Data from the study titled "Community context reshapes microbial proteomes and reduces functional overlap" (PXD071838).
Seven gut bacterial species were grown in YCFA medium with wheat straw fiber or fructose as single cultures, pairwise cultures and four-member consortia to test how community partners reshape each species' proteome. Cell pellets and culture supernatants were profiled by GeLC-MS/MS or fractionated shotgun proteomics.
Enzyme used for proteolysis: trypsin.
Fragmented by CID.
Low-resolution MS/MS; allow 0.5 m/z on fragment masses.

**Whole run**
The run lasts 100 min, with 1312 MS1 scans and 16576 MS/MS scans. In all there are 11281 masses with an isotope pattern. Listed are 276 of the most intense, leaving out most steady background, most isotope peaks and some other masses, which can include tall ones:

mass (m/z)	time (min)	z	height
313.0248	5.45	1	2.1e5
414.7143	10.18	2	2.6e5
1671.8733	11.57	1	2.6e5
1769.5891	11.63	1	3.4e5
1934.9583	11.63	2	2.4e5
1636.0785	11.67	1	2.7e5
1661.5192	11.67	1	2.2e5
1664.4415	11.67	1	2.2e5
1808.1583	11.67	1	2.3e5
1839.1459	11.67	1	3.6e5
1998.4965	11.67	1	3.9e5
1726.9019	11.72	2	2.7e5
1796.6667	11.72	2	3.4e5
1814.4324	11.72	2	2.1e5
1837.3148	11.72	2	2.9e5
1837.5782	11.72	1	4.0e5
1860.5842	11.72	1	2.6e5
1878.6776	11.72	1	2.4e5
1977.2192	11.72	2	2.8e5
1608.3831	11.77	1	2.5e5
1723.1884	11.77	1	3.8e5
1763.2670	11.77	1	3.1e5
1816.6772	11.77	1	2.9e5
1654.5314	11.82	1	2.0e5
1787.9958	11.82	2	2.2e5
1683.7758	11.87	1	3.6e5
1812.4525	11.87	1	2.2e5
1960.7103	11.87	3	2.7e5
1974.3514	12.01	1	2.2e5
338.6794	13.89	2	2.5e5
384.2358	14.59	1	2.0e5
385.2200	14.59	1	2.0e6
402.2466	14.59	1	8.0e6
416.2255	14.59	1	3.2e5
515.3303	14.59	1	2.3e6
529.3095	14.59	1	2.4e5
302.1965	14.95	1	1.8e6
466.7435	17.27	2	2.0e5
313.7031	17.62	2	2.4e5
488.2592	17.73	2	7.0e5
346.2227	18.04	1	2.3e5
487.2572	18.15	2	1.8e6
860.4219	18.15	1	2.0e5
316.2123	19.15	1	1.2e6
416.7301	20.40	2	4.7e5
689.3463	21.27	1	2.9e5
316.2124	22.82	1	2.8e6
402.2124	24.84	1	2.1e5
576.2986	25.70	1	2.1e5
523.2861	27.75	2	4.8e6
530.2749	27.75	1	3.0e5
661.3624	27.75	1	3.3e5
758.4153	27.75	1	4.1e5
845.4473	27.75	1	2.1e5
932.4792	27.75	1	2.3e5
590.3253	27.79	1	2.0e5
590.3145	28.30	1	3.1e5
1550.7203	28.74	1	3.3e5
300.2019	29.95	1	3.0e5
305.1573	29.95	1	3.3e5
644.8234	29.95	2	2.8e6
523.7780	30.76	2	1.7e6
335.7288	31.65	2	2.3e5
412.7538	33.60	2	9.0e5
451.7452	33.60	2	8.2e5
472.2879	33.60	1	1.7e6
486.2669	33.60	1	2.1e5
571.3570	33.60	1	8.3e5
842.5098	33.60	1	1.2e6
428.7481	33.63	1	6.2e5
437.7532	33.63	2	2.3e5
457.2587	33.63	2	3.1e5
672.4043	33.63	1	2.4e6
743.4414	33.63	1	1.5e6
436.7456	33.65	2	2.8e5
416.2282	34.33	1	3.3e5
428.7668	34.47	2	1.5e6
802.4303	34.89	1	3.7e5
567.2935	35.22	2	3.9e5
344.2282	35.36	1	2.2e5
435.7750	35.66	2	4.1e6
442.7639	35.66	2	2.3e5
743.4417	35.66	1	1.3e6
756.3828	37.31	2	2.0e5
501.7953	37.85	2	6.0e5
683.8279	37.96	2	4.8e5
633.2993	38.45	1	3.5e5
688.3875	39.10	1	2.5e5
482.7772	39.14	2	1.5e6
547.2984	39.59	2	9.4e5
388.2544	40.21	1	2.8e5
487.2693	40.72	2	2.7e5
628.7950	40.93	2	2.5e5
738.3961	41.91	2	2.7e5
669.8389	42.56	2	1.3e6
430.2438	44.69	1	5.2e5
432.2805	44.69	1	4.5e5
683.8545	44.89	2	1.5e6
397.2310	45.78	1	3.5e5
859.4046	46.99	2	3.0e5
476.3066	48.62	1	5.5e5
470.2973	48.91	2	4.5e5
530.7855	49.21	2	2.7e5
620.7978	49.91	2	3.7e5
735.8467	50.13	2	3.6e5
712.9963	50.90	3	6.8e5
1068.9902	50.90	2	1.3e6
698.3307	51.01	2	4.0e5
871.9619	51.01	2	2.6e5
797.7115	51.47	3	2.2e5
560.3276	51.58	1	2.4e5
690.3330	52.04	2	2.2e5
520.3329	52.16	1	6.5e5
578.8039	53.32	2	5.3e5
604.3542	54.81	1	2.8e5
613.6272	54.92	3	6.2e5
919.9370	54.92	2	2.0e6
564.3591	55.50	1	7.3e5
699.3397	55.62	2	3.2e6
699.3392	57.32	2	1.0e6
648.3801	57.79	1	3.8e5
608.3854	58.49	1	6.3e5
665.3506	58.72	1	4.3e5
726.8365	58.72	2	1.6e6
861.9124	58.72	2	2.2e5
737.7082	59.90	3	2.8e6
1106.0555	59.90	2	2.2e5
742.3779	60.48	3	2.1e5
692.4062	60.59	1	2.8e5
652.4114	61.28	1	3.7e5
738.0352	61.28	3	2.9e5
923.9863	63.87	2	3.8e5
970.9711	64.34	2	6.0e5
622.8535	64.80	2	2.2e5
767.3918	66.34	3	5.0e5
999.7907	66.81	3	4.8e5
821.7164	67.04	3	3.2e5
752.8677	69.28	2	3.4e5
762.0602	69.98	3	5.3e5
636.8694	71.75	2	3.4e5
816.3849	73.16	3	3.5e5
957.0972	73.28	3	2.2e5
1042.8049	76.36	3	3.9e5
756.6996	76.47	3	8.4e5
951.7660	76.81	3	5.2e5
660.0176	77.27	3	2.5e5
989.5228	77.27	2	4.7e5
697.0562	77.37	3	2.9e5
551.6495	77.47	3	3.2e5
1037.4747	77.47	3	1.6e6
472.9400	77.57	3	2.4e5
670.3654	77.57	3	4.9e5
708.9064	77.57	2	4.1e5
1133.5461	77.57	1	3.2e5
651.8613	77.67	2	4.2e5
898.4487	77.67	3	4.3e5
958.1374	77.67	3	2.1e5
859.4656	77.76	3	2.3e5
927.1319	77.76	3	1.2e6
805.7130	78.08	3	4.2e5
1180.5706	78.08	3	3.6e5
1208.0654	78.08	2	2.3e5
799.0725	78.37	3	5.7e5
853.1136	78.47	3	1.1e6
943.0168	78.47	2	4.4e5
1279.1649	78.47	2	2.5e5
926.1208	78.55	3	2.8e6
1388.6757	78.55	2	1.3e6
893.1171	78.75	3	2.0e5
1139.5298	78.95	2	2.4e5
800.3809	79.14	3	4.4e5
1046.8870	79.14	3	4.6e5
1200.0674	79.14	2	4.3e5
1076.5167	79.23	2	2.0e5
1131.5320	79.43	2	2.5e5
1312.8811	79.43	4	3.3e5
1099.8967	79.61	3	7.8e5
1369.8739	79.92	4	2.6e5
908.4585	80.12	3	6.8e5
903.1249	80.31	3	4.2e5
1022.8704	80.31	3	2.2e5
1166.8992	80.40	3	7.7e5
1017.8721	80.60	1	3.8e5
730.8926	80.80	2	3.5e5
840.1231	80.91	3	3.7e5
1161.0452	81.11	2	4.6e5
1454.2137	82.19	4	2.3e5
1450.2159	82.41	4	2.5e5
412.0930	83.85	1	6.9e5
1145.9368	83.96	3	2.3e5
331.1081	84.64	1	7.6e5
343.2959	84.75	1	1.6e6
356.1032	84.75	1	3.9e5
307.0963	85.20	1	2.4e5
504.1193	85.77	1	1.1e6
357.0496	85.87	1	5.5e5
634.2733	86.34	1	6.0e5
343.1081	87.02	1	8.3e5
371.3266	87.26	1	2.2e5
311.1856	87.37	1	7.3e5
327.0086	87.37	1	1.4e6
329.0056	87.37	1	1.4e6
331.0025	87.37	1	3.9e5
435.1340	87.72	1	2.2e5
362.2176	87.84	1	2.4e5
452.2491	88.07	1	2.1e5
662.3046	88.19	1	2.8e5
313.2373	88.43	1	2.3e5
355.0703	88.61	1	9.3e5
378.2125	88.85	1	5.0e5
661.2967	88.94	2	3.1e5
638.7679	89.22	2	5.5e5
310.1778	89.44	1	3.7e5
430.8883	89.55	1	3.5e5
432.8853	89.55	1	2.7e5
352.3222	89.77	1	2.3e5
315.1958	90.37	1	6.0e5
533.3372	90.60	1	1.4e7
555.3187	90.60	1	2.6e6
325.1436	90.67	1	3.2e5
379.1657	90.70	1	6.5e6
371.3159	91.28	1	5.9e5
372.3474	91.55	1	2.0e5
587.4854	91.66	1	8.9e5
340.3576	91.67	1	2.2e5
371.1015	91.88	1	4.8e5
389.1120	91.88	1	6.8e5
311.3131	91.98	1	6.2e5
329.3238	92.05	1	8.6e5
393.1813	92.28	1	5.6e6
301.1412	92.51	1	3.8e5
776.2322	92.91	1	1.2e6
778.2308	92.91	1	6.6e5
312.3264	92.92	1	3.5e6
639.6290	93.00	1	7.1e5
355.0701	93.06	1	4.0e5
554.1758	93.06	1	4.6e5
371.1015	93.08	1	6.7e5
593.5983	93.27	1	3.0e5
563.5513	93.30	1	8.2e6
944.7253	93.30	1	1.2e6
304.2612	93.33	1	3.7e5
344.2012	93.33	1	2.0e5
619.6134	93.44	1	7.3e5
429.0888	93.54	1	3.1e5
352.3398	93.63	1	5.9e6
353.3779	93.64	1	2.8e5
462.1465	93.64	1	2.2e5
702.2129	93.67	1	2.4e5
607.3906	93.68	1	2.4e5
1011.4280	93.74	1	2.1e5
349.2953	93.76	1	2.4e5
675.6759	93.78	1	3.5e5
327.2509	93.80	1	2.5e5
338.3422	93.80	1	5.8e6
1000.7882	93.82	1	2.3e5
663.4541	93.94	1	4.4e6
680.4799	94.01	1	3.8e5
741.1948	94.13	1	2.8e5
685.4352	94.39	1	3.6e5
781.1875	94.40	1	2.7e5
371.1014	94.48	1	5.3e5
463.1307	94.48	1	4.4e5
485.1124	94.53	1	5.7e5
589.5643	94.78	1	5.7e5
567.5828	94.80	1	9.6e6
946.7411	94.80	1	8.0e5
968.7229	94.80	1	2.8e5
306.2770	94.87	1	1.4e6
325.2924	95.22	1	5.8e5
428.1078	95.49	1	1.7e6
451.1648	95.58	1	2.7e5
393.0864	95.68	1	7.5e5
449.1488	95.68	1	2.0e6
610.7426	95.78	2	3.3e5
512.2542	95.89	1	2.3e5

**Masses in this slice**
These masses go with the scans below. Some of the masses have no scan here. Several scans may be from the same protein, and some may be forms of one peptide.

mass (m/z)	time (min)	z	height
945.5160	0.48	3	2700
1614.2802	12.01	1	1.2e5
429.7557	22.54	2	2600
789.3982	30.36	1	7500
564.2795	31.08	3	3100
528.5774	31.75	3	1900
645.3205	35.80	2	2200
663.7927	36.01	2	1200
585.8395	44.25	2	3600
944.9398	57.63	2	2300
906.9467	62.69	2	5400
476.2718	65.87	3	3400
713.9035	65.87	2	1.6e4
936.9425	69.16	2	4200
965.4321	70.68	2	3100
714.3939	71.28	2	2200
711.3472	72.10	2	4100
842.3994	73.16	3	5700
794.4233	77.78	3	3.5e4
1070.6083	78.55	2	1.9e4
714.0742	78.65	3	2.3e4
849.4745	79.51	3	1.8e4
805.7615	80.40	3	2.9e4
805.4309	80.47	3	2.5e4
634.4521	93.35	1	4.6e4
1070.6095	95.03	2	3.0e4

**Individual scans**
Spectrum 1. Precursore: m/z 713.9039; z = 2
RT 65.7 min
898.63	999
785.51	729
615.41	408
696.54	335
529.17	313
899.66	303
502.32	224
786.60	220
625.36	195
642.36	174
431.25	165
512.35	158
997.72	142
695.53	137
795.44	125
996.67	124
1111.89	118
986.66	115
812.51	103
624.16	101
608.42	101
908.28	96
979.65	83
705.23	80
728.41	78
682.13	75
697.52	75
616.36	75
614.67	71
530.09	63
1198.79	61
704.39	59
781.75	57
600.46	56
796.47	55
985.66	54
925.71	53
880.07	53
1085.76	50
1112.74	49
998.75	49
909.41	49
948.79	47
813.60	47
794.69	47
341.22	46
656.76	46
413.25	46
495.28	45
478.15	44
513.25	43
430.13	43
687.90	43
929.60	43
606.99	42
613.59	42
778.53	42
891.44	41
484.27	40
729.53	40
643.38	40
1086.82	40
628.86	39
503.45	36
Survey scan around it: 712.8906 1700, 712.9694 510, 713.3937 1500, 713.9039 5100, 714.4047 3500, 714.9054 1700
Fragment matches:
y4: 431.25
y5: 502.32
y6: 615.41
y7: 728.41
y8: 785.51
y9: 898.63
y10: 997.72
y11: 1111.89
b4: 430.13
b5: 529.17
b6: 642.36
b8: 812.51
b10: 996.67
y5-H2O: 484.27
b5-NH3: 512.35
b6-NH3: 625.36
b8-NH3: 795.44
b10-NH3 or y10-H2O: 979.65
prec-H2O²⁺: 705.23
y5+i: 503.45
b5-NH3+i: 513.25
b5+i: 530.09
y6+i: 616.36
b6+i: 643.38
y7+i: 729.53
y8+i: 786.60
b8-NH3+i: 796.47
b8+i: 813.60
y9+i: 899.66
y10+i: 998.75
y11+i: 1112.74
Candidate sequences: {"NSNNVLGIIAGNIK": "very high"}
From: Maltose/maltodextrin transport system permease protein (SAMN02745229_03143, A0A1M6BE42, Butyrivibrio fibrisolvens)

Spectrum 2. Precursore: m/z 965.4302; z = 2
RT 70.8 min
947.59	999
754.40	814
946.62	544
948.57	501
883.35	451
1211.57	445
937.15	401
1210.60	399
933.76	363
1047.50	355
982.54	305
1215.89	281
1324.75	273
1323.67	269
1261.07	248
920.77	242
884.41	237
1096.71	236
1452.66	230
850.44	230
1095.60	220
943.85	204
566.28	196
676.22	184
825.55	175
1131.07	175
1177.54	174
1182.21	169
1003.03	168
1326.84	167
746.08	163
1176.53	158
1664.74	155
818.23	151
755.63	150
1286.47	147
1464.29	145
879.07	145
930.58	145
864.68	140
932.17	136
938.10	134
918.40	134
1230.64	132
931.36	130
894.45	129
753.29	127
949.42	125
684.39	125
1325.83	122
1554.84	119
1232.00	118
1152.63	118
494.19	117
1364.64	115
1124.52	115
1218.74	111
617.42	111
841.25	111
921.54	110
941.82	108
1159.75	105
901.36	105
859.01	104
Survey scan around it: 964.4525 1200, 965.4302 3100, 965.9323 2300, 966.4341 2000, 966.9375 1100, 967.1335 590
Fragment matches:
y4: 566.28
y6: 754.40
y7: 883.35
y8: 982.54
y9: 1095.60
y10: 1210.60
y11: 1323.67
y12: 1452.66
b9: 1047.50
b10: 1176.53
b12: 1364.64
y7+i: 884.41
y11+i: 1324.75
Candidate sequences: {"TM(ox)QTELDLVEGMEFDR": "very high"}
From: Chaperonin GroEL (groEL, A0A1M5YVS5, Butyrivibrio fibrisolvens)

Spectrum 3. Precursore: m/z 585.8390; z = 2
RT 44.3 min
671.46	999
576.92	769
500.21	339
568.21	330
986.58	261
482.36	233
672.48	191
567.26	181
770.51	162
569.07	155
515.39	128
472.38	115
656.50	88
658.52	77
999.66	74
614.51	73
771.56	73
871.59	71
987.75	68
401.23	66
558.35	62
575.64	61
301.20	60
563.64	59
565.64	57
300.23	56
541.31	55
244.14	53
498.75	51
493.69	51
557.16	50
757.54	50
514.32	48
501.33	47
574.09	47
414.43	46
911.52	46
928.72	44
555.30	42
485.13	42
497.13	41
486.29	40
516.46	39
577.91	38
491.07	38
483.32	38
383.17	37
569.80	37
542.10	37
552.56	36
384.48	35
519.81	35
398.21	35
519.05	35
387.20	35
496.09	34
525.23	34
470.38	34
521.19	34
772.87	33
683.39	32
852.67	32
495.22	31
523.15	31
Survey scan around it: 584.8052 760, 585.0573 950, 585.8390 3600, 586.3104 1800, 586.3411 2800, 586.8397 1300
Fragment matches:
y2: 244.14
y3: 301.20
y4: 414.43
y5: 515.39
y6: 614.51
y7: 671.46
y8: 770.51
y9: 871.59
y10: 986.58
b3: 300.23
b4: 401.23
b5: 500.21
b7: 656.50
b8: 757.54
b4-H2O: 383.17
b5-H2O: 482.36
a5: 472.38
prec-H2O²⁺: 576.92
b5+i: 501.33
y5+i: 516.46
y7+i: 672.48
y8+i: 771.56
y10+i: 987.75
Candidate sequences: {"LADTVGVTIGPK": "very high"}
From: Chaperonin GroEL (groEL, A0A1M5YVS5, Butyrivibrio fibrisolvens)

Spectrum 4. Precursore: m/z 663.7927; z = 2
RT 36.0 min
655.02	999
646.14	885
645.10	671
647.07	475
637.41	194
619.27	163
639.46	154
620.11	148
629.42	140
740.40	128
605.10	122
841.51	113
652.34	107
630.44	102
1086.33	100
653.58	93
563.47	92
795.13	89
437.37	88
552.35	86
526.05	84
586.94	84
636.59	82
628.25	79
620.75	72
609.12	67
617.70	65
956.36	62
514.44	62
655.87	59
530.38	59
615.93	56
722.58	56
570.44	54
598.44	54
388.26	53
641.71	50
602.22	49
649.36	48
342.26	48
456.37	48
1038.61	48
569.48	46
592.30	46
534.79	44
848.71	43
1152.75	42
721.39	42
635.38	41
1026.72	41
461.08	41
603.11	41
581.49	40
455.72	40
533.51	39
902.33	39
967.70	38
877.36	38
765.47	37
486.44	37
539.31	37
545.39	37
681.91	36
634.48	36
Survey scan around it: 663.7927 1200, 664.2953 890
Fragment matches:
y3: 437.37
y4: 552.35
y5: 639.46
y6: 740.40
y7: 841.51
b4: 486.44
b5-NH3: 570.44
prec-H2O²⁺: 655.02
Candidate sequences: {"QIEDTTSDFDR": "very high"}
From: Chaperonin GroEL (groEL, A0A1M5YVS5, Butyrivibrio fibrisolvens)

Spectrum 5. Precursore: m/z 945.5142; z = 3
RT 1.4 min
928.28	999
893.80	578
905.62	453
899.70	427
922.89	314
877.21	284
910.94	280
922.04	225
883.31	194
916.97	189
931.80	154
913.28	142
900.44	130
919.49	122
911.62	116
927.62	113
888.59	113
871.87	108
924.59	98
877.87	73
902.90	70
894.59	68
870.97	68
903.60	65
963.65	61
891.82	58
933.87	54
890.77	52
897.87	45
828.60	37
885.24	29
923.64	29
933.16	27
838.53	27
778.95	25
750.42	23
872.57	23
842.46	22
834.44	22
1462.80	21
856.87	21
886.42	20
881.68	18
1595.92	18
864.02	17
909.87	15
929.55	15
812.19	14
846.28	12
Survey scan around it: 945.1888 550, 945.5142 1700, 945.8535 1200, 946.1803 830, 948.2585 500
Fragment matches: -
Candidate sequences: unassigned

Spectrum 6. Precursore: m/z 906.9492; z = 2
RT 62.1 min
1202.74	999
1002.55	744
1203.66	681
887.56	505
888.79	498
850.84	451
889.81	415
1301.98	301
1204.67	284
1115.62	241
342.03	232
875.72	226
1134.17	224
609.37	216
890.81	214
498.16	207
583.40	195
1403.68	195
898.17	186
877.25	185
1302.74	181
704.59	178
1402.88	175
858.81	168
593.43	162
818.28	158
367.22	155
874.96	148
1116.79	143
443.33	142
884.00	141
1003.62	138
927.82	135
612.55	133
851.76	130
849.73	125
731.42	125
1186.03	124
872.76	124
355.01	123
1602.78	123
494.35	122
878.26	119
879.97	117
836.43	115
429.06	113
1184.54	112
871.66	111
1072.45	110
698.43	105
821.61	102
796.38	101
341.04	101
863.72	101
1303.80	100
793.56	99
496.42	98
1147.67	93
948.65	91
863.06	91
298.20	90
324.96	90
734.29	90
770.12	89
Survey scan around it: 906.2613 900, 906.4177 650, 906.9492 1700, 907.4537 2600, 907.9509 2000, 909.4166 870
Fragment matches:
y3: 367.22
y4: 496.42
y5: 609.37
y7: 887.56
y8: 1002.55
y9: 1115.62
y10: 1202.74
y11: 1301.98
y12: 1402.88
y14: 1602.78
y15²⁺: 850.84
b7: 698.43
b5-H2O: 494.35
b6-H2O: 593.43
b8-H2O: 793.56
a6: 583.40
prec-H2O²⁺: 898.17
y8+i: 1003.62
y9+i: 1116.79
y10+i: 1203.66
Candidate sequences: {"LPAETVSIDYDLEYGK": "very high"}
From: Adenine phosphoribosyltransferase (apt, A0A1M5YV89, Butyrivibrio fibrisolvens)

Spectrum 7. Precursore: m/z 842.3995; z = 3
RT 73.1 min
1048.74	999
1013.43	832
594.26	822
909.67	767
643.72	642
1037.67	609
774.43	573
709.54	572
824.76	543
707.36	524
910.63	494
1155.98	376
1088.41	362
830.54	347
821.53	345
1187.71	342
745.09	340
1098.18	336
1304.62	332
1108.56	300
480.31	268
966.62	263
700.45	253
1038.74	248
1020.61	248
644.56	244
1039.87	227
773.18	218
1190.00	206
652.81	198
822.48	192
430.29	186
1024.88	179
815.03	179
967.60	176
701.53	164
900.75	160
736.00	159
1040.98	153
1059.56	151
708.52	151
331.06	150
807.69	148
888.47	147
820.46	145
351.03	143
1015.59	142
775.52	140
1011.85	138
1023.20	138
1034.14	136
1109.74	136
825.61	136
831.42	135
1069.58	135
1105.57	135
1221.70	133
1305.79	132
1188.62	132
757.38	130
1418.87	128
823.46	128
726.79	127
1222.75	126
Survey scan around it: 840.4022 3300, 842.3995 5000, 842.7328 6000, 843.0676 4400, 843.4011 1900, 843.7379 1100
Fragment matches:
y4: 480.31
y5: 594.26
y6: 707.36
y9: 1037.67
y10: 1108.56
y11: 1221.70
y20²⁺: 1013.43
y21²⁺: 1048.74
y22²⁺: 1098.18
y23²⁺: 1155.98
b3: 331.06
b4: 430.29
b14: 1304.62
b14²⁺: 652.81
b15²⁺: 709.54
b16²⁺: 745.09
b20²⁺: 966.62
b22²⁺: 1088.41
b24²⁺: 1190.00
y7-H2O: 820.46
b15-H2O²⁺: 700.45
b16-H2O²⁺: 736.00
y6+i: 708.52
y9+i: 1038.74
y10+i: 1109.74
y11+i: 1222.75
b14+i: 1305.79
Candidate sequences: {"TNDVAGDGTTTATVLAQAMINEGM(ox)K": "very high"}
From: Chaperonin GroEL (groEL, A0A1M5YVS5, Butyrivibrio fibrisolvens)

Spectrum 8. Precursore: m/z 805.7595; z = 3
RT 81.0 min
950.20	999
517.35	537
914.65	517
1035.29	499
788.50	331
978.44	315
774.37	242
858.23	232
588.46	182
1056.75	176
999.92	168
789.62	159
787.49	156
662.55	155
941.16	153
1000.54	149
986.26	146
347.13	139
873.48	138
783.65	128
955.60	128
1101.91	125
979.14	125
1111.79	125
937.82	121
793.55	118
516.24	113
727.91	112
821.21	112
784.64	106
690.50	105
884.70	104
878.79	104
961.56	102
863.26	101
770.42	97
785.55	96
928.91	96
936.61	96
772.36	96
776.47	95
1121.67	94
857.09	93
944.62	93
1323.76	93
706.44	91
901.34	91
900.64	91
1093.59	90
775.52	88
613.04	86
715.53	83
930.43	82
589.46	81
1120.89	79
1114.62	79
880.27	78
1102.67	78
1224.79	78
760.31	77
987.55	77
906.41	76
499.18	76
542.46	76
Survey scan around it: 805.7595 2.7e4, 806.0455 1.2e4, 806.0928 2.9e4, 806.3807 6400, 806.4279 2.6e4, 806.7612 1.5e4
Fragment matches:
y3: 347.13
y5: 517.35
y6: 588.46
y9: 961.56
y19²⁺: 937.82
b5: 542.46
b9: 884.70
b10: 955.60
b12: 1111.79
b13: 1224.79
b13²⁺: 613.04
b14: 1323.76
b14²⁺: 662.55
b15²⁺: 727.91
b16²⁺: 793.55
b17²⁺: 858.23
b18²⁺: 914.65
b19²⁺: 950.20
b20²⁺: 978.44
b21²⁺: 1035.29
y9-NH3: 944.62
b19-H2O²⁺: 941.16
y6+i: 589.46
Candidate sequences: {"LVESLGGEVAGVLVMMELAGLN(deam)GR": "high"}
From: Adenine phosphoribosyltransferase (apt, A0A1M5YV89, Butyrivibrio fibrisolvens)

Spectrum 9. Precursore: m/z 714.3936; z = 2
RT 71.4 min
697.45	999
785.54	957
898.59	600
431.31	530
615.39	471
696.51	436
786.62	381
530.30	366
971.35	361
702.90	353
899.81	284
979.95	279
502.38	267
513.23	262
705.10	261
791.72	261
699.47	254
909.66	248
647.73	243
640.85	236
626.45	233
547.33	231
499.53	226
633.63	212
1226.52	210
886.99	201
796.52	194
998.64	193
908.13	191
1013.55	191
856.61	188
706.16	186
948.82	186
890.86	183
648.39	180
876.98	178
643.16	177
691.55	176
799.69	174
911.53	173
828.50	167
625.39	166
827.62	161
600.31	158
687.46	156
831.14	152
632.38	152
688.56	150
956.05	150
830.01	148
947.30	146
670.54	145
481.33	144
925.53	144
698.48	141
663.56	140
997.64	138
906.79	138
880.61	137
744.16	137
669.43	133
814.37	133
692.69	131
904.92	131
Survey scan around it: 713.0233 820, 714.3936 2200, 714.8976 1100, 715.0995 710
Compared with scan 1, the neutral mass is about 0.98 Da heavier. Shared peaks include scan 1's y4, y5, y6, y8, y9 and y10.
Fragment matches:
y4: 431.31
y5: 502.38
y6: 615.39
y8: 785.54
y9: 898.59
y10: 997.64
y10²⁺: 499.53
b5: 530.30
b5-NH3: 513.23
b6-H2O: 625.39
y8+i: 786.62
Candidate sequences: {"NSN(deam)NVLGIIAGNIK": "low", "NSNN(deam)VLGIIAGNIK": "very low", "N(deam)SNNVLGIIAGNIK": "very low"}
From: Maltose/maltodextrin transport system permease protein (SAMN02745229_03143, A0A1M6BE42, Butyrivibrio fibrisolvens)

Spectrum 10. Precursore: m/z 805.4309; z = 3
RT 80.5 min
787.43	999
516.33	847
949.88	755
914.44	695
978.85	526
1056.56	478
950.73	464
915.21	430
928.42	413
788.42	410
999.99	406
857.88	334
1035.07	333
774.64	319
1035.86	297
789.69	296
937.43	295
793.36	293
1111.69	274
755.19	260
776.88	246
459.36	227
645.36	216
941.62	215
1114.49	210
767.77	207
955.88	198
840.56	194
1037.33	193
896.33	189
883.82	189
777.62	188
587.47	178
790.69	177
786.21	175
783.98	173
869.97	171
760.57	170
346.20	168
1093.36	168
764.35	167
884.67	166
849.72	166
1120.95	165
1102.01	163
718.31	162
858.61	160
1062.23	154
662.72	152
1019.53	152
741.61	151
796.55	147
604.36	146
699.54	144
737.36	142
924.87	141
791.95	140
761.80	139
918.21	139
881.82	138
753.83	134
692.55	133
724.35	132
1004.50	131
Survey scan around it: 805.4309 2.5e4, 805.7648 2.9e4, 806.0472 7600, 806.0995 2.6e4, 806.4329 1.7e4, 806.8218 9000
Relative to scan 8, this peptide measures about 0.99 Da lighter. Recurring here: that scan's b12, b14²⁺, b17²⁺, b18²⁺, b19²⁺, b20²⁺ and b21²⁺.
Fragment matches:
y3: 346.20
y4: 459.36
y5: 516.33
y6: 587.47
y21²⁺: 1037.33
y22²⁺: 1102.01
b12: 1111.69
b14²⁺: 662.72
b17²⁺: 857.88
b18²⁺: 914.44
b19²⁺: 949.88
b20²⁺: 978.85
b21²⁺: 1035.07
b23²⁺: 1120.95
y19²⁺ or b10-H2O: 937.43
Candidate sequences: {"LVESLGGEVAGVLVMMELAGLNGR": "high"}
From: Adenine phosphoribosyltransferase (apt, A0A1M5YV89, Butyrivibrio fibrisolvens)

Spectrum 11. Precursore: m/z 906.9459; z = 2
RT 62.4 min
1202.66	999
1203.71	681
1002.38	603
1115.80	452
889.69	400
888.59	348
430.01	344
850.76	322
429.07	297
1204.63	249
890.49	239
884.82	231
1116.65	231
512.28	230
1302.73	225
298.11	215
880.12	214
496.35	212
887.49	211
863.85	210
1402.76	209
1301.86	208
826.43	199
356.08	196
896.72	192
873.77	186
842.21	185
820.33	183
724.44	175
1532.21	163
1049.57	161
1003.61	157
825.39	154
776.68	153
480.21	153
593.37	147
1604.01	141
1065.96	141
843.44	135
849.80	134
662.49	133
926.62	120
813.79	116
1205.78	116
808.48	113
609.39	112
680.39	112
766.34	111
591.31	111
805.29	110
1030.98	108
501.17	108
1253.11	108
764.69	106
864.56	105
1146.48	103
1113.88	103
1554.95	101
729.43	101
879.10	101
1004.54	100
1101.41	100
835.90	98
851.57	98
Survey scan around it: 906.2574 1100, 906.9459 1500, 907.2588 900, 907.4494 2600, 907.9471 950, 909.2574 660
Same precursor as scan 6 and at about the same time. Shared peaks include that scan's y4, y5, y7, y8, y9, y10, y12 and y15²⁺.
Fragment matches:
y4: 496.35
y5: 609.39
y6: 724.44
y7: 887.49
y8: 1002.38
y9: 1115.80
y10: 1202.66
y12: 1402.76
y13²⁺: 766.34
y15²⁺: 850.76
b5: 512.28
b9: 926.62
b6-H2O: 593.37
b7-H2O: 680.39
y9+i: 1116.65
y10+i: 1203.71
Candidate sequences: {"LPAETVSIDYDLEYGK": "very high"}
From: Adenine phosphoribosyltransferase (apt, A0A1M5YV89, Butyrivibrio fibrisolvens)

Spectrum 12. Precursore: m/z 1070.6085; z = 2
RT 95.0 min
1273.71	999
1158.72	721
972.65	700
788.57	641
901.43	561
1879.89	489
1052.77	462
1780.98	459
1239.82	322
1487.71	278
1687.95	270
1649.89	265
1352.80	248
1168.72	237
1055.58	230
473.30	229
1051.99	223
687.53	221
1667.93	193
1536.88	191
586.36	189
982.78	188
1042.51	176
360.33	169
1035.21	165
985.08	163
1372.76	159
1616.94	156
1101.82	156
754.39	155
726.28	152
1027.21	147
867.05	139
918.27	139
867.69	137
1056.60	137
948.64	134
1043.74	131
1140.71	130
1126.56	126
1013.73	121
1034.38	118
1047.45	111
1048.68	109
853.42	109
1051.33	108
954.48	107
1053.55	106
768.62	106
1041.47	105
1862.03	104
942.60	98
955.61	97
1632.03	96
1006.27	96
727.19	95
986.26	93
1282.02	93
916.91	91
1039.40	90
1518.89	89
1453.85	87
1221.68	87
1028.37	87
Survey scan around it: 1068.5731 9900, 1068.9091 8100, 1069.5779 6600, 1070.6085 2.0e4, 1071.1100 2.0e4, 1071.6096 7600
Fragment matches:
y3: 360.33
y4: 473.30
y5: 586.36
y6: 687.53
y7: 788.57
y8: 901.43
y9: 972.65
y10: 1101.82
y11: 1158.72
y12: 1273.71
y13: 1372.76
y14: 1487.71
y15: 1616.94
y16: 1687.95
b7: 768.62
b8: 867.69
b9: 982.78
b11: 1168.72
b12: 1239.82
b13: 1352.80
b14: 1453.85
b16: 1667.93
b17: 1780.98
b18: 1879.89
b12-H2O: 1221.68
b15-H2O: 1536.88
b16-H2O: 1649.89
b18-H2O: 1862.03
a9 or y9-H2O: 954.48
y11-H2O or a11: 1140.71
Candidate sequences: {"LLIIAEDVDGEALTTLIVNK": "very high"}
From: Chaperonin GroEL (groEL, A0A1M5YVS5, Butyrivibrio fibrisolvens)

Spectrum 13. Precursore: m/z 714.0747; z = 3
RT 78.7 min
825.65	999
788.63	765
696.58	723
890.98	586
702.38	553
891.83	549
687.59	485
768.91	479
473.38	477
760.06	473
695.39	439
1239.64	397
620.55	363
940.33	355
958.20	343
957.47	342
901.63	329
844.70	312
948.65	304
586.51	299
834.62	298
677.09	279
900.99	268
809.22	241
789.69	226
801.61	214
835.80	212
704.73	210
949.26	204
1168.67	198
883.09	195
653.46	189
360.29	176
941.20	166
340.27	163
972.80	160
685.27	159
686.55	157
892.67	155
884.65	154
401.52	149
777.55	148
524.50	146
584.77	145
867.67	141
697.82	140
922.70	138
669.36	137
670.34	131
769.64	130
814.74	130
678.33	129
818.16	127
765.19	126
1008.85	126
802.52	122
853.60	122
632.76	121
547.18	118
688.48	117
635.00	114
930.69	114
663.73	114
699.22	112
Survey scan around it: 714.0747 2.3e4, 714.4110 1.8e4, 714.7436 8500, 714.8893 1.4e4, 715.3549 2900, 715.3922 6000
The same neutral mass as scan 12, at another charge, but 16 min earlier. Shared peaks include scan 12's b12, y3, y4, y5, y6, y7, y8 and y9.
Fragment matches:
y3: 360.29
y4: 473.38
y5: 586.51
y6: 687.59
y7: 788.63
y8: 901.63
y9: 972.80
y15²⁺: 809.22
y16²⁺: 844.70
y17²⁺: 900.99
y18²⁺: 957.47
b3: 340.27
b5: 524.50
b6: 653.46
b8: 867.67
b11: 1168.67
b12: 1239.64
b12²⁺: 620.55
b13²⁺: 677.09
b16²⁺: 834.62
b17²⁺: 890.98
y8-NH3: 884.65
b16-H2O²⁺: 825.65
y6+i: 688.48
y7+i: 789.69
Candidate sequences: {"LLIIAEDVDGEALTTLIVNK": "very high"}
From: Chaperonin GroEL (groEL, A0A1M5YVS5, Butyrivibrio fibrisolvens)

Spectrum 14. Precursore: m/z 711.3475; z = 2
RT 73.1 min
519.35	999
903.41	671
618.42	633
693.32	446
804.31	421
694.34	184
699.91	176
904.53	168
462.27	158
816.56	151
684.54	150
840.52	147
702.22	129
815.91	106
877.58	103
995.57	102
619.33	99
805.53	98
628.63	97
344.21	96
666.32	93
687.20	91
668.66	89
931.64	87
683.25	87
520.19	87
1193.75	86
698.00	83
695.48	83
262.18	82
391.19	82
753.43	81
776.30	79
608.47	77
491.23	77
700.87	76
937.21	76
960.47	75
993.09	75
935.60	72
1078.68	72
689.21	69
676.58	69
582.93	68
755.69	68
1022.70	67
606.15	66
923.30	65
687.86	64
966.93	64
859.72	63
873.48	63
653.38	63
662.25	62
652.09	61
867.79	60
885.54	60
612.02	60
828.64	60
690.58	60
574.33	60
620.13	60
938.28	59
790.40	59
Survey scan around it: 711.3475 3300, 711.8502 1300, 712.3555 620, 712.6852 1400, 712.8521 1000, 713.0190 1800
Fragment matches:
y2: 262.18
y3: 391.19
y4: 462.27
y5: 519.35
y6: 618.42
y8: 816.56
y9: 931.64
y10: 1078.68
y11: 1193.75
b3: 344.21
b4: 491.23
b7: 804.31
b8: 903.41
b9: 960.47
b8-H2O: 885.54
prec-H2O²⁺: 702.22
y5+i: 520.19
y6+i: 619.33
b8+i: 904.53
Candidate sequences: {"DLDFDVVVGAESR": "very high"}
From: Adenine phosphoribosyltransferase (apt, A0A1M5YV89, Butyrivibrio fibrisolvens)

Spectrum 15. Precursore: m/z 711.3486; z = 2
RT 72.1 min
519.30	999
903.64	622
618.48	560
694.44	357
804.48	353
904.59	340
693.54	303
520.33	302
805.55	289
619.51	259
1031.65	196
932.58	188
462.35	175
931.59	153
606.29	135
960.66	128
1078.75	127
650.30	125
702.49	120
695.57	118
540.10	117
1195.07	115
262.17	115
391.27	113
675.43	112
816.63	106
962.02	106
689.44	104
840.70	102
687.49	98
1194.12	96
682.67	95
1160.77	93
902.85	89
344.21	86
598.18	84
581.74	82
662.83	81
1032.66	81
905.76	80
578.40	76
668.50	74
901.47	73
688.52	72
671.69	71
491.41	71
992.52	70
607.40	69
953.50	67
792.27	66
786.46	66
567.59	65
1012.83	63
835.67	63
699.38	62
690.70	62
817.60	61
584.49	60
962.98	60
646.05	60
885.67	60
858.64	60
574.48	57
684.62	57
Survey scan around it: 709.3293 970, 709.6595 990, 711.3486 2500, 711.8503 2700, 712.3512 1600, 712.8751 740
Same precursor as scan 14. Recurring here: that scan's y2, y3, y4, y5, y6, y8, y9 and y10.
Fragment matches:
y2: 262.17
y3: 391.27
y4: 462.35
y5: 519.30
y6: 618.48
y8: 816.63
y9: 931.59
y10: 1078.75
y10²⁺: 540.10
b3: 344.21
b4: 491.41
b5: 606.29
b7: 804.48
b8: 903.64
b9: 960.66
b10: 1031.65
b11: 1160.77
y7-H2O: 699.38
b6-H2O: 687.49
b7-H2O: 786.46
b8-H2O: 885.67
a5: 578.40
a9: 932.58
prec-H2O²⁺: 702.49
y5+i: 520.33
b5+i: 607.40
y6+i: 619.51
y8+i: 817.60
b8+i: 904.59
b10+i: 1032.66
Candidate sequences: {"DLDFDVVVGAESR": "very high"}
From: Adenine phosphoribosyltransferase (apt, A0A1M5YV89, Butyrivibrio fibrisolvens)

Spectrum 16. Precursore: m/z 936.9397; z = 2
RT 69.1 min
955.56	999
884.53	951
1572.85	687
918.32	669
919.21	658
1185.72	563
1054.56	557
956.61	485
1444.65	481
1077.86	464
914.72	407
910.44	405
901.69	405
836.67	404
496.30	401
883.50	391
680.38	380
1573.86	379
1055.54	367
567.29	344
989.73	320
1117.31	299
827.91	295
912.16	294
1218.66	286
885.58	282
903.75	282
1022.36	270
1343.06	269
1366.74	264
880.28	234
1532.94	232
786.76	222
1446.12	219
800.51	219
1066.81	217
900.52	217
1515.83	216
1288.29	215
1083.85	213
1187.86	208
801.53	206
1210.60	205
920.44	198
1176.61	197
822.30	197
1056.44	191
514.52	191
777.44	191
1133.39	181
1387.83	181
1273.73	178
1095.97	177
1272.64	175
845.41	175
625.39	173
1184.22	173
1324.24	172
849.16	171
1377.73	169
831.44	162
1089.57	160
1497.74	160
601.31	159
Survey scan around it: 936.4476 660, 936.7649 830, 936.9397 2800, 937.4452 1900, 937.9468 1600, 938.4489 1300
Fragment matches:
y4: 496.30
y5: 567.29
y6: 680.38
y8: 884.53
y9: 955.56
y10: 1054.56
y11: 1185.72
y12: 1272.64
y13: 1387.83
y14: 1444.65
y15: 1515.83
y16: 1572.85
y17²⁺: 836.67
y18²⁺: 880.28
b7: 601.31
b10: 918.32
b11: 989.73
b15: 1377.73
y15-H2O: 1497.74
b10-H2O: 900.52
b13-NH3: 1176.61
y8+i: 885.58
y9+i: 956.61
y10+i: 1055.54
y16+i: 1573.86
Candidate sequences: {"NSVGAGDSMVAGFIAGYEK": "very high"}
From: Tagatose-6-phosphate kinase (SAMN02745229_00587, A0A1M5TPG2, Butyrivibrio fibrisolvens)

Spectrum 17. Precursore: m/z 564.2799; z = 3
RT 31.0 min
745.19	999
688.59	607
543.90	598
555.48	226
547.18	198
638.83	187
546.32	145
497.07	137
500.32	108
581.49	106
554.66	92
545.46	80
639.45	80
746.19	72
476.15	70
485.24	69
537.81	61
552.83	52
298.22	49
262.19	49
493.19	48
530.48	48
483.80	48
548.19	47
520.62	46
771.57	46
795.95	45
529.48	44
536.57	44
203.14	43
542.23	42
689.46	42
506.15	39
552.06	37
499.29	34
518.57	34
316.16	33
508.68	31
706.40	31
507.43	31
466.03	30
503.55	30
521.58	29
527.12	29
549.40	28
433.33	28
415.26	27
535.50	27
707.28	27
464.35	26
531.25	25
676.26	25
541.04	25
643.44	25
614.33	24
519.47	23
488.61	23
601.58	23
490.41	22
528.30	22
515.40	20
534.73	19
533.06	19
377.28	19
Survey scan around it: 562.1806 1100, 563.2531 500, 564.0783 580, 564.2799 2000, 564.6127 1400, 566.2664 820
Fragment matches:
y2: 262.19
y3: 377.28
y4: 490.41
y6: 676.26
y11²⁺: 581.49
y12²⁺: 638.83
y13²⁺: 688.59
y14²⁺: 745.19
y14³⁺: 497.07
b2: 203.14
b3: 316.16
b4: 415.26
b11²⁺: 543.90
Candidate sequences: {"TTIVDGEGNKADIDSR": "very high"}
From: Chaperonin GroEL (groEL, A0A1M5YVS5, Butyrivibrio fibrisolvens)

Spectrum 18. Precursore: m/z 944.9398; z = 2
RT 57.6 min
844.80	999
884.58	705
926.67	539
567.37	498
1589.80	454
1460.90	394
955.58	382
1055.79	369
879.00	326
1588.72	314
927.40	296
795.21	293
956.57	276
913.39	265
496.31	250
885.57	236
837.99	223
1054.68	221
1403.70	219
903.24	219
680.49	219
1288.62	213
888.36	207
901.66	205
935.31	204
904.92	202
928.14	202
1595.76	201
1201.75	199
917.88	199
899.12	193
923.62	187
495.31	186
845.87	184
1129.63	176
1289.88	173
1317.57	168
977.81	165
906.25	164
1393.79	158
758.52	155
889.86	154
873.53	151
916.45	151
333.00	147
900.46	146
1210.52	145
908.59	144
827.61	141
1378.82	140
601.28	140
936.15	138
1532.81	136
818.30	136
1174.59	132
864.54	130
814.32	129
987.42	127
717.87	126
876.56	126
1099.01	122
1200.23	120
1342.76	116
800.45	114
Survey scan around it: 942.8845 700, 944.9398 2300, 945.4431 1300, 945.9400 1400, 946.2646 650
Relative to scan 16, this peptide measures about 16.00 Da heavier. The peaks in common include that scan's b7, y4, y5, y6, y8, y9 and y10. Moved by the same mass: scan 16's b15 to 1393.79, y11 to 1201.75, y12 to 1288.62, y13 to 1403.70, y14 to 1460.90.
Fragment matches:
y4: 496.31
y5: 567.37
y6: 680.49
y7: 827.61
y8: 884.58
y9: 955.58
y10: 1054.68
y11: 1201.75
y12: 1288.62
y13: 1403.70
y14: 1460.90
y16: 1588.72
y16²⁺: 795.21
y17²⁺: 844.80
b7: 601.28
b15: 1393.79
y18-H2O²⁺: 879.00
b9-NH3: 818.30
b10-H2O: 916.45
b11-H2O: 987.42
b17-H2O: 1595.76
y8+i: 885.57
y9+i: 956.57
Candidate sequences: {"NSVGAGDSM(ox)VAGFIAGYEK": "very high"}
From: Tagatose-6-phosphate kinase (SAMN02745229_00587, A0A1M5TPG2, Butyrivibrio fibrisolvens)

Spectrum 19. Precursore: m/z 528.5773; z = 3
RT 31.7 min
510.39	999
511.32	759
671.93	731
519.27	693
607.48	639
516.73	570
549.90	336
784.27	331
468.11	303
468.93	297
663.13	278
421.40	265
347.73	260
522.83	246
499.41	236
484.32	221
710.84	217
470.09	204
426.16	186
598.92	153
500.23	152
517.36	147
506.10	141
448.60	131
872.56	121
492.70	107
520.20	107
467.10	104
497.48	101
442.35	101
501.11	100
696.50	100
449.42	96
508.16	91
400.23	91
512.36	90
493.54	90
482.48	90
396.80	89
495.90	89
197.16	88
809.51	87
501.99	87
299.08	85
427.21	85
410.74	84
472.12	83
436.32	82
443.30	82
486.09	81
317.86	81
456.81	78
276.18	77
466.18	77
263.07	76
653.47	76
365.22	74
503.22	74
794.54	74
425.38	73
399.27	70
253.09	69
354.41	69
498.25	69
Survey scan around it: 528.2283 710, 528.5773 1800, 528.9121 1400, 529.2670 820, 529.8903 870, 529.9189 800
Fragment matches:
y2: 276.18
y6: 809.51
y8²⁺: 499.41
y9²⁺: 549.90
y10²⁺: 607.48
y11²⁺: 671.93
b9²⁺: 519.27
b4-H2O: 468.11
b9-H2O²⁺: 510.39
y7²⁺ or y11³⁺: 448.60
b4 or y12³⁺: 486.09
prec-H2O³⁺: 522.83
Candidate sequences: {"QIEDTTSDFDREK": "very high"}
From: Chaperonin GroEL (groEL, A0A1M5YVS5, Butyrivibrio fibrisolvens)

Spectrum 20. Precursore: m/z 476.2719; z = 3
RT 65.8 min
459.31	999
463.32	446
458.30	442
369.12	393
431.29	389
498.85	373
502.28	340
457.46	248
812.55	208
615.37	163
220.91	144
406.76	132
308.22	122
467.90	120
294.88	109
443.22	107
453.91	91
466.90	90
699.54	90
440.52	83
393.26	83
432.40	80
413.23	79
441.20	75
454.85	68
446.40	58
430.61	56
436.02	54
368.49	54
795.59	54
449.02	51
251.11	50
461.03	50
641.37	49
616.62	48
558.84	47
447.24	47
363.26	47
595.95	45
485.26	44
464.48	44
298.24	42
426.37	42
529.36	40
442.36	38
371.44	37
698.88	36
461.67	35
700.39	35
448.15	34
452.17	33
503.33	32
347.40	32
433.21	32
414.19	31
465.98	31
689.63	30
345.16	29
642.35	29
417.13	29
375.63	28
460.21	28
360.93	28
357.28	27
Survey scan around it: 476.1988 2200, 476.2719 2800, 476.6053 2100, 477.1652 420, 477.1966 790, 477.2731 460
Same neutral mass as scan 1, at another charge and at about the same time. The peaks in common include scan 1's b5, b8, y4, y5 and y6.
Fragment matches:
y4: 431.29
y5: 502.28
y6: 615.37
y6²⁺: 308.22
y8²⁺: 393.26
b5: 529.36
b8: 812.55
b8²⁺: 406.76
b9²⁺: 463.32
b10²⁺: 498.85
y3-NH3: 357.28
y5-NH3: 485.26
y4+i: 432.40
y5+i: 503.33
Candidate sequences: {"NSNNVLGIIAGNIK": "very high"}
From: Maltose/maltodextrin transport system permease protein (SAMN02745229_03143, A0A1M6BE42, Butyrivibrio fibrisolvens)

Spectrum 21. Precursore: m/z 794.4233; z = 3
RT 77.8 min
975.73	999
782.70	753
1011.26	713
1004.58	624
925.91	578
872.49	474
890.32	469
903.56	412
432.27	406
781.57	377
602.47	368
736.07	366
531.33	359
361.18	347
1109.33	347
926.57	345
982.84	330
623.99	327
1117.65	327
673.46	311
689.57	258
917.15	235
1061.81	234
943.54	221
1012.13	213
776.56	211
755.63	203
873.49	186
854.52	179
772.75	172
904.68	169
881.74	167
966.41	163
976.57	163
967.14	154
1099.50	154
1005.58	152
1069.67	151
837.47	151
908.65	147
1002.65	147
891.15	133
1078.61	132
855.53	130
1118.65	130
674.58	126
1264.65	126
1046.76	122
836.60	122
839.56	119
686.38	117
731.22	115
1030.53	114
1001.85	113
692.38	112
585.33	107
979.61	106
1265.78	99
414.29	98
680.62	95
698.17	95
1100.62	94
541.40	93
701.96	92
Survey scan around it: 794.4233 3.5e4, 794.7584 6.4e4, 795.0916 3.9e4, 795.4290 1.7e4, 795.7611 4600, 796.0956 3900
Fragment matches:
y3: 361.18
y4: 432.27
y5: 531.33
y6: 602.47
y7: 673.46
y9: 903.56
y10: 1004.58
y11: 1117.65
y15²⁺: 755.63
b6: 585.33
b7: 686.38
b9: 872.49
b10: 943.54
b11: 1030.53
b14²⁺: 689.57
b19²⁺: 925.91
b20²⁺: 975.73
b21²⁺: 1011.26
b22²⁺: 1061.81
y4-H2O: 414.29
y21-H2O²⁺: 1046.76
b9-H2O: 854.52
b14-H2O²⁺: 680.62
b16-H2O²⁺: 781.57
b19-H2O²⁺: 917.15
b23-H2O²⁺: 1109.33
b13-H2O²⁺ or y12-H2O²⁺: 623.99
b13 or y12: 1264.65
y7+i: 674.58
b9+i: 873.49
y9+i: 904.68
y10+i: 1005.58
y11+i: 1118.65
Candidate sequences: {"SALQNATSVASSFLTTEAAVATIK": "very high"}
From: Chaperonin GroEL (groEL, A0A1M5YVS5, Butyrivibrio fibrisolvens)

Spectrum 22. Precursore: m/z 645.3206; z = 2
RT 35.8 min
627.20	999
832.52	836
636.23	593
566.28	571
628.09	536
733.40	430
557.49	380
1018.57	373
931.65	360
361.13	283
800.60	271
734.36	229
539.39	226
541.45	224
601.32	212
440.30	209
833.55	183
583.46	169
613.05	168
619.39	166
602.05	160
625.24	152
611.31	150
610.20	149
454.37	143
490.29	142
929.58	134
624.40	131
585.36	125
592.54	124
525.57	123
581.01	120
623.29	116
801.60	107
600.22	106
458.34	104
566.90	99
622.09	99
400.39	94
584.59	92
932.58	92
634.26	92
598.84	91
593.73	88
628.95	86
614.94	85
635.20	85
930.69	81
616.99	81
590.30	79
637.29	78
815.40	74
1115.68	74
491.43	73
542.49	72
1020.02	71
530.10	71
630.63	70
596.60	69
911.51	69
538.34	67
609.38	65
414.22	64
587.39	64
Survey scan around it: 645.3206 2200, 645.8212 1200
Fragment matches:
y4: 490.29
y5: 619.39
y6: 733.40
y7: 832.52
y8: 931.65
y9: 1018.57
y10²⁺: 566.28
y11²⁺: 602.05
b5: 458.34
b6: 557.49
b8: 800.60
b9: 929.58
b11: 1115.68
y7-NH3: 815.40
b5-H2O: 440.30
b6-H2O: 539.39
b9-H2O: 911.51
prec-H2O²⁺: 636.23
y6+i: 734.36
b8+i: 801.60
y7+i: 833.55
b9+i: 930.69
y8+i: 932.58
Candidate sequences: {"SALSVVNEEGER": "very high"}
From: Beta-glucosidase (SAMN02745229_01025, A0A1M5WEZ6, Butyrivibrio fibrisolvens)

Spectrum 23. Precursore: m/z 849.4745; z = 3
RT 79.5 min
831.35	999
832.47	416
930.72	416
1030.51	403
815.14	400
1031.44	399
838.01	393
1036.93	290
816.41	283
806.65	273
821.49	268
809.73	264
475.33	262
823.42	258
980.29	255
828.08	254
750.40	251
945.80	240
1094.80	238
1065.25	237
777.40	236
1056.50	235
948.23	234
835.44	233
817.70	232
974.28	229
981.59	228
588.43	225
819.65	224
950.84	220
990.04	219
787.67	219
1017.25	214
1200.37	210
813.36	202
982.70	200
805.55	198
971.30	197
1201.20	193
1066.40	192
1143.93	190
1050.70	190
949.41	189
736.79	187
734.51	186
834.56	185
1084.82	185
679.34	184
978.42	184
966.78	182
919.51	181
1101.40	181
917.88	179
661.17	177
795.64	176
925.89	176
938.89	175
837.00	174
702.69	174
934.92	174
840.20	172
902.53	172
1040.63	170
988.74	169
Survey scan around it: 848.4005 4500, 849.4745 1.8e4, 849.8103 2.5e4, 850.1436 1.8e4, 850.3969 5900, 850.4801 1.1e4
Fragment matches:
y5: 475.33
y6: 588.43
y8: 816.41
y10: 1030.51
b6: 679.34
b17²⁺: 930.72
b18²⁺: 980.29
Candidate sequences: {"FVATFLGTPEINIIDVEVLGGTIK": "high"}
From: Multiple sugar transport system ATP-binding protein (SAMN02745229_01941, A0A1M5Z2V7, Butyrivibrio fibrisolvens)

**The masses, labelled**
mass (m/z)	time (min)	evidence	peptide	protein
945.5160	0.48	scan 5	not assigned	-
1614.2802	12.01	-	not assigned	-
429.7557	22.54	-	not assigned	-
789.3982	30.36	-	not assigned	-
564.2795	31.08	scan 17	TTIVDGEGNKADIDSR	groEL
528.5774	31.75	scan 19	QIEDTTSDFDREK	groEL
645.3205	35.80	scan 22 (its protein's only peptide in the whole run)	SALSVVNEEGER	Beta-glucosidase (A0A1M5WEZ6) (rests on one peptide)
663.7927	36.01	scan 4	QIEDTTSDFDR	groEL
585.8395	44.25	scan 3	LADTVGVTIGPK	groEL
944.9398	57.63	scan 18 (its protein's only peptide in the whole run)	NSVGAGDSM(ox)VAGFIAGYEK	Tagatose-6-phosphate kinase (A0A1M5TPG2) (rests on one peptide)
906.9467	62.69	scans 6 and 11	LPAETVSIDYDLEYGK	apt
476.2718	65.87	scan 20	NSNNVLGIIAGNIK	Maltose/maltodextrin transport system permease protein (A0A1M6BE42)
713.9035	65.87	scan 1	NSNNVLGIIAGNIK	Maltose/maltodextrin transport system permease protein (A0A1M6BE42)
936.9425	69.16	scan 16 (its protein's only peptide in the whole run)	NSVGAGDSMVAGFIAGYEK	Tagatose-6-phosphate kinase (A0A1M5TPG2) (rests on one peptide)
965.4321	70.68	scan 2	TM(ox)QTELDLVEGMEFDR	groEL
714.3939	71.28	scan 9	NSN(deam)NVLGIIAGNIK (site uncertain)	Maltose/maltodextrin transport system permease protein (A0A1M6BE42)
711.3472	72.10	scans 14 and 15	DLDFDVVVGAESR	apt
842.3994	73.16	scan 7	TNDVAGDGTTTATVLAQAMINEGM(ox)K	groEL
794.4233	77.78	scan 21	SALQNATSVASSFLTTEAAVATIK	groEL
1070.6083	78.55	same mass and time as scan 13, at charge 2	LLIIAEDVDGEALTTLIVNK	groEL
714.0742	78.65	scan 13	LLIIAEDVDGEALTTLIVNK	groEL
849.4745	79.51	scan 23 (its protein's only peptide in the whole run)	FVATFLGTPEINIIDVEVLGGTIK	Multiple sugar transport system ATP-binding protein (A0A1M5Z2V7) (rests on one peptide)
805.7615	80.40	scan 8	LVESLGGEVAGVLVMMELAGLN(deam)GR	apt
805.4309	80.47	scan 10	LVESLGGEVAGVLVMMELAGLNGR	apt
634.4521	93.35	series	likely a PEG-type polymer or detergent, in a series 44.026 Da apart in neutral mass	-
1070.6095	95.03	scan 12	LLIIAEDVDGEALTTLIVNK	groEL

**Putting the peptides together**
- Scans 2, 3, 4, 7, 12, 13, 17, 19 and 21: 8 peptides of Chaperonin GroEL (groEL, A0A1M5YVS5, Butyrivibrio fibrisolvens). These scans cover residues 22-33, 80-104, 180-195, 245-264, 328-343, 350-362 and 501-524 of its 538 residues.
- Scans 6, 8, 10, 11, 14 and 15: 3 peptides of Adenine phosphoribosyltransferase (apt, A0A1M5YV89, Butyrivibrio fibrisolvens). These scans cover residues 47-59, 84-99 and 134-157 of its 174 residues.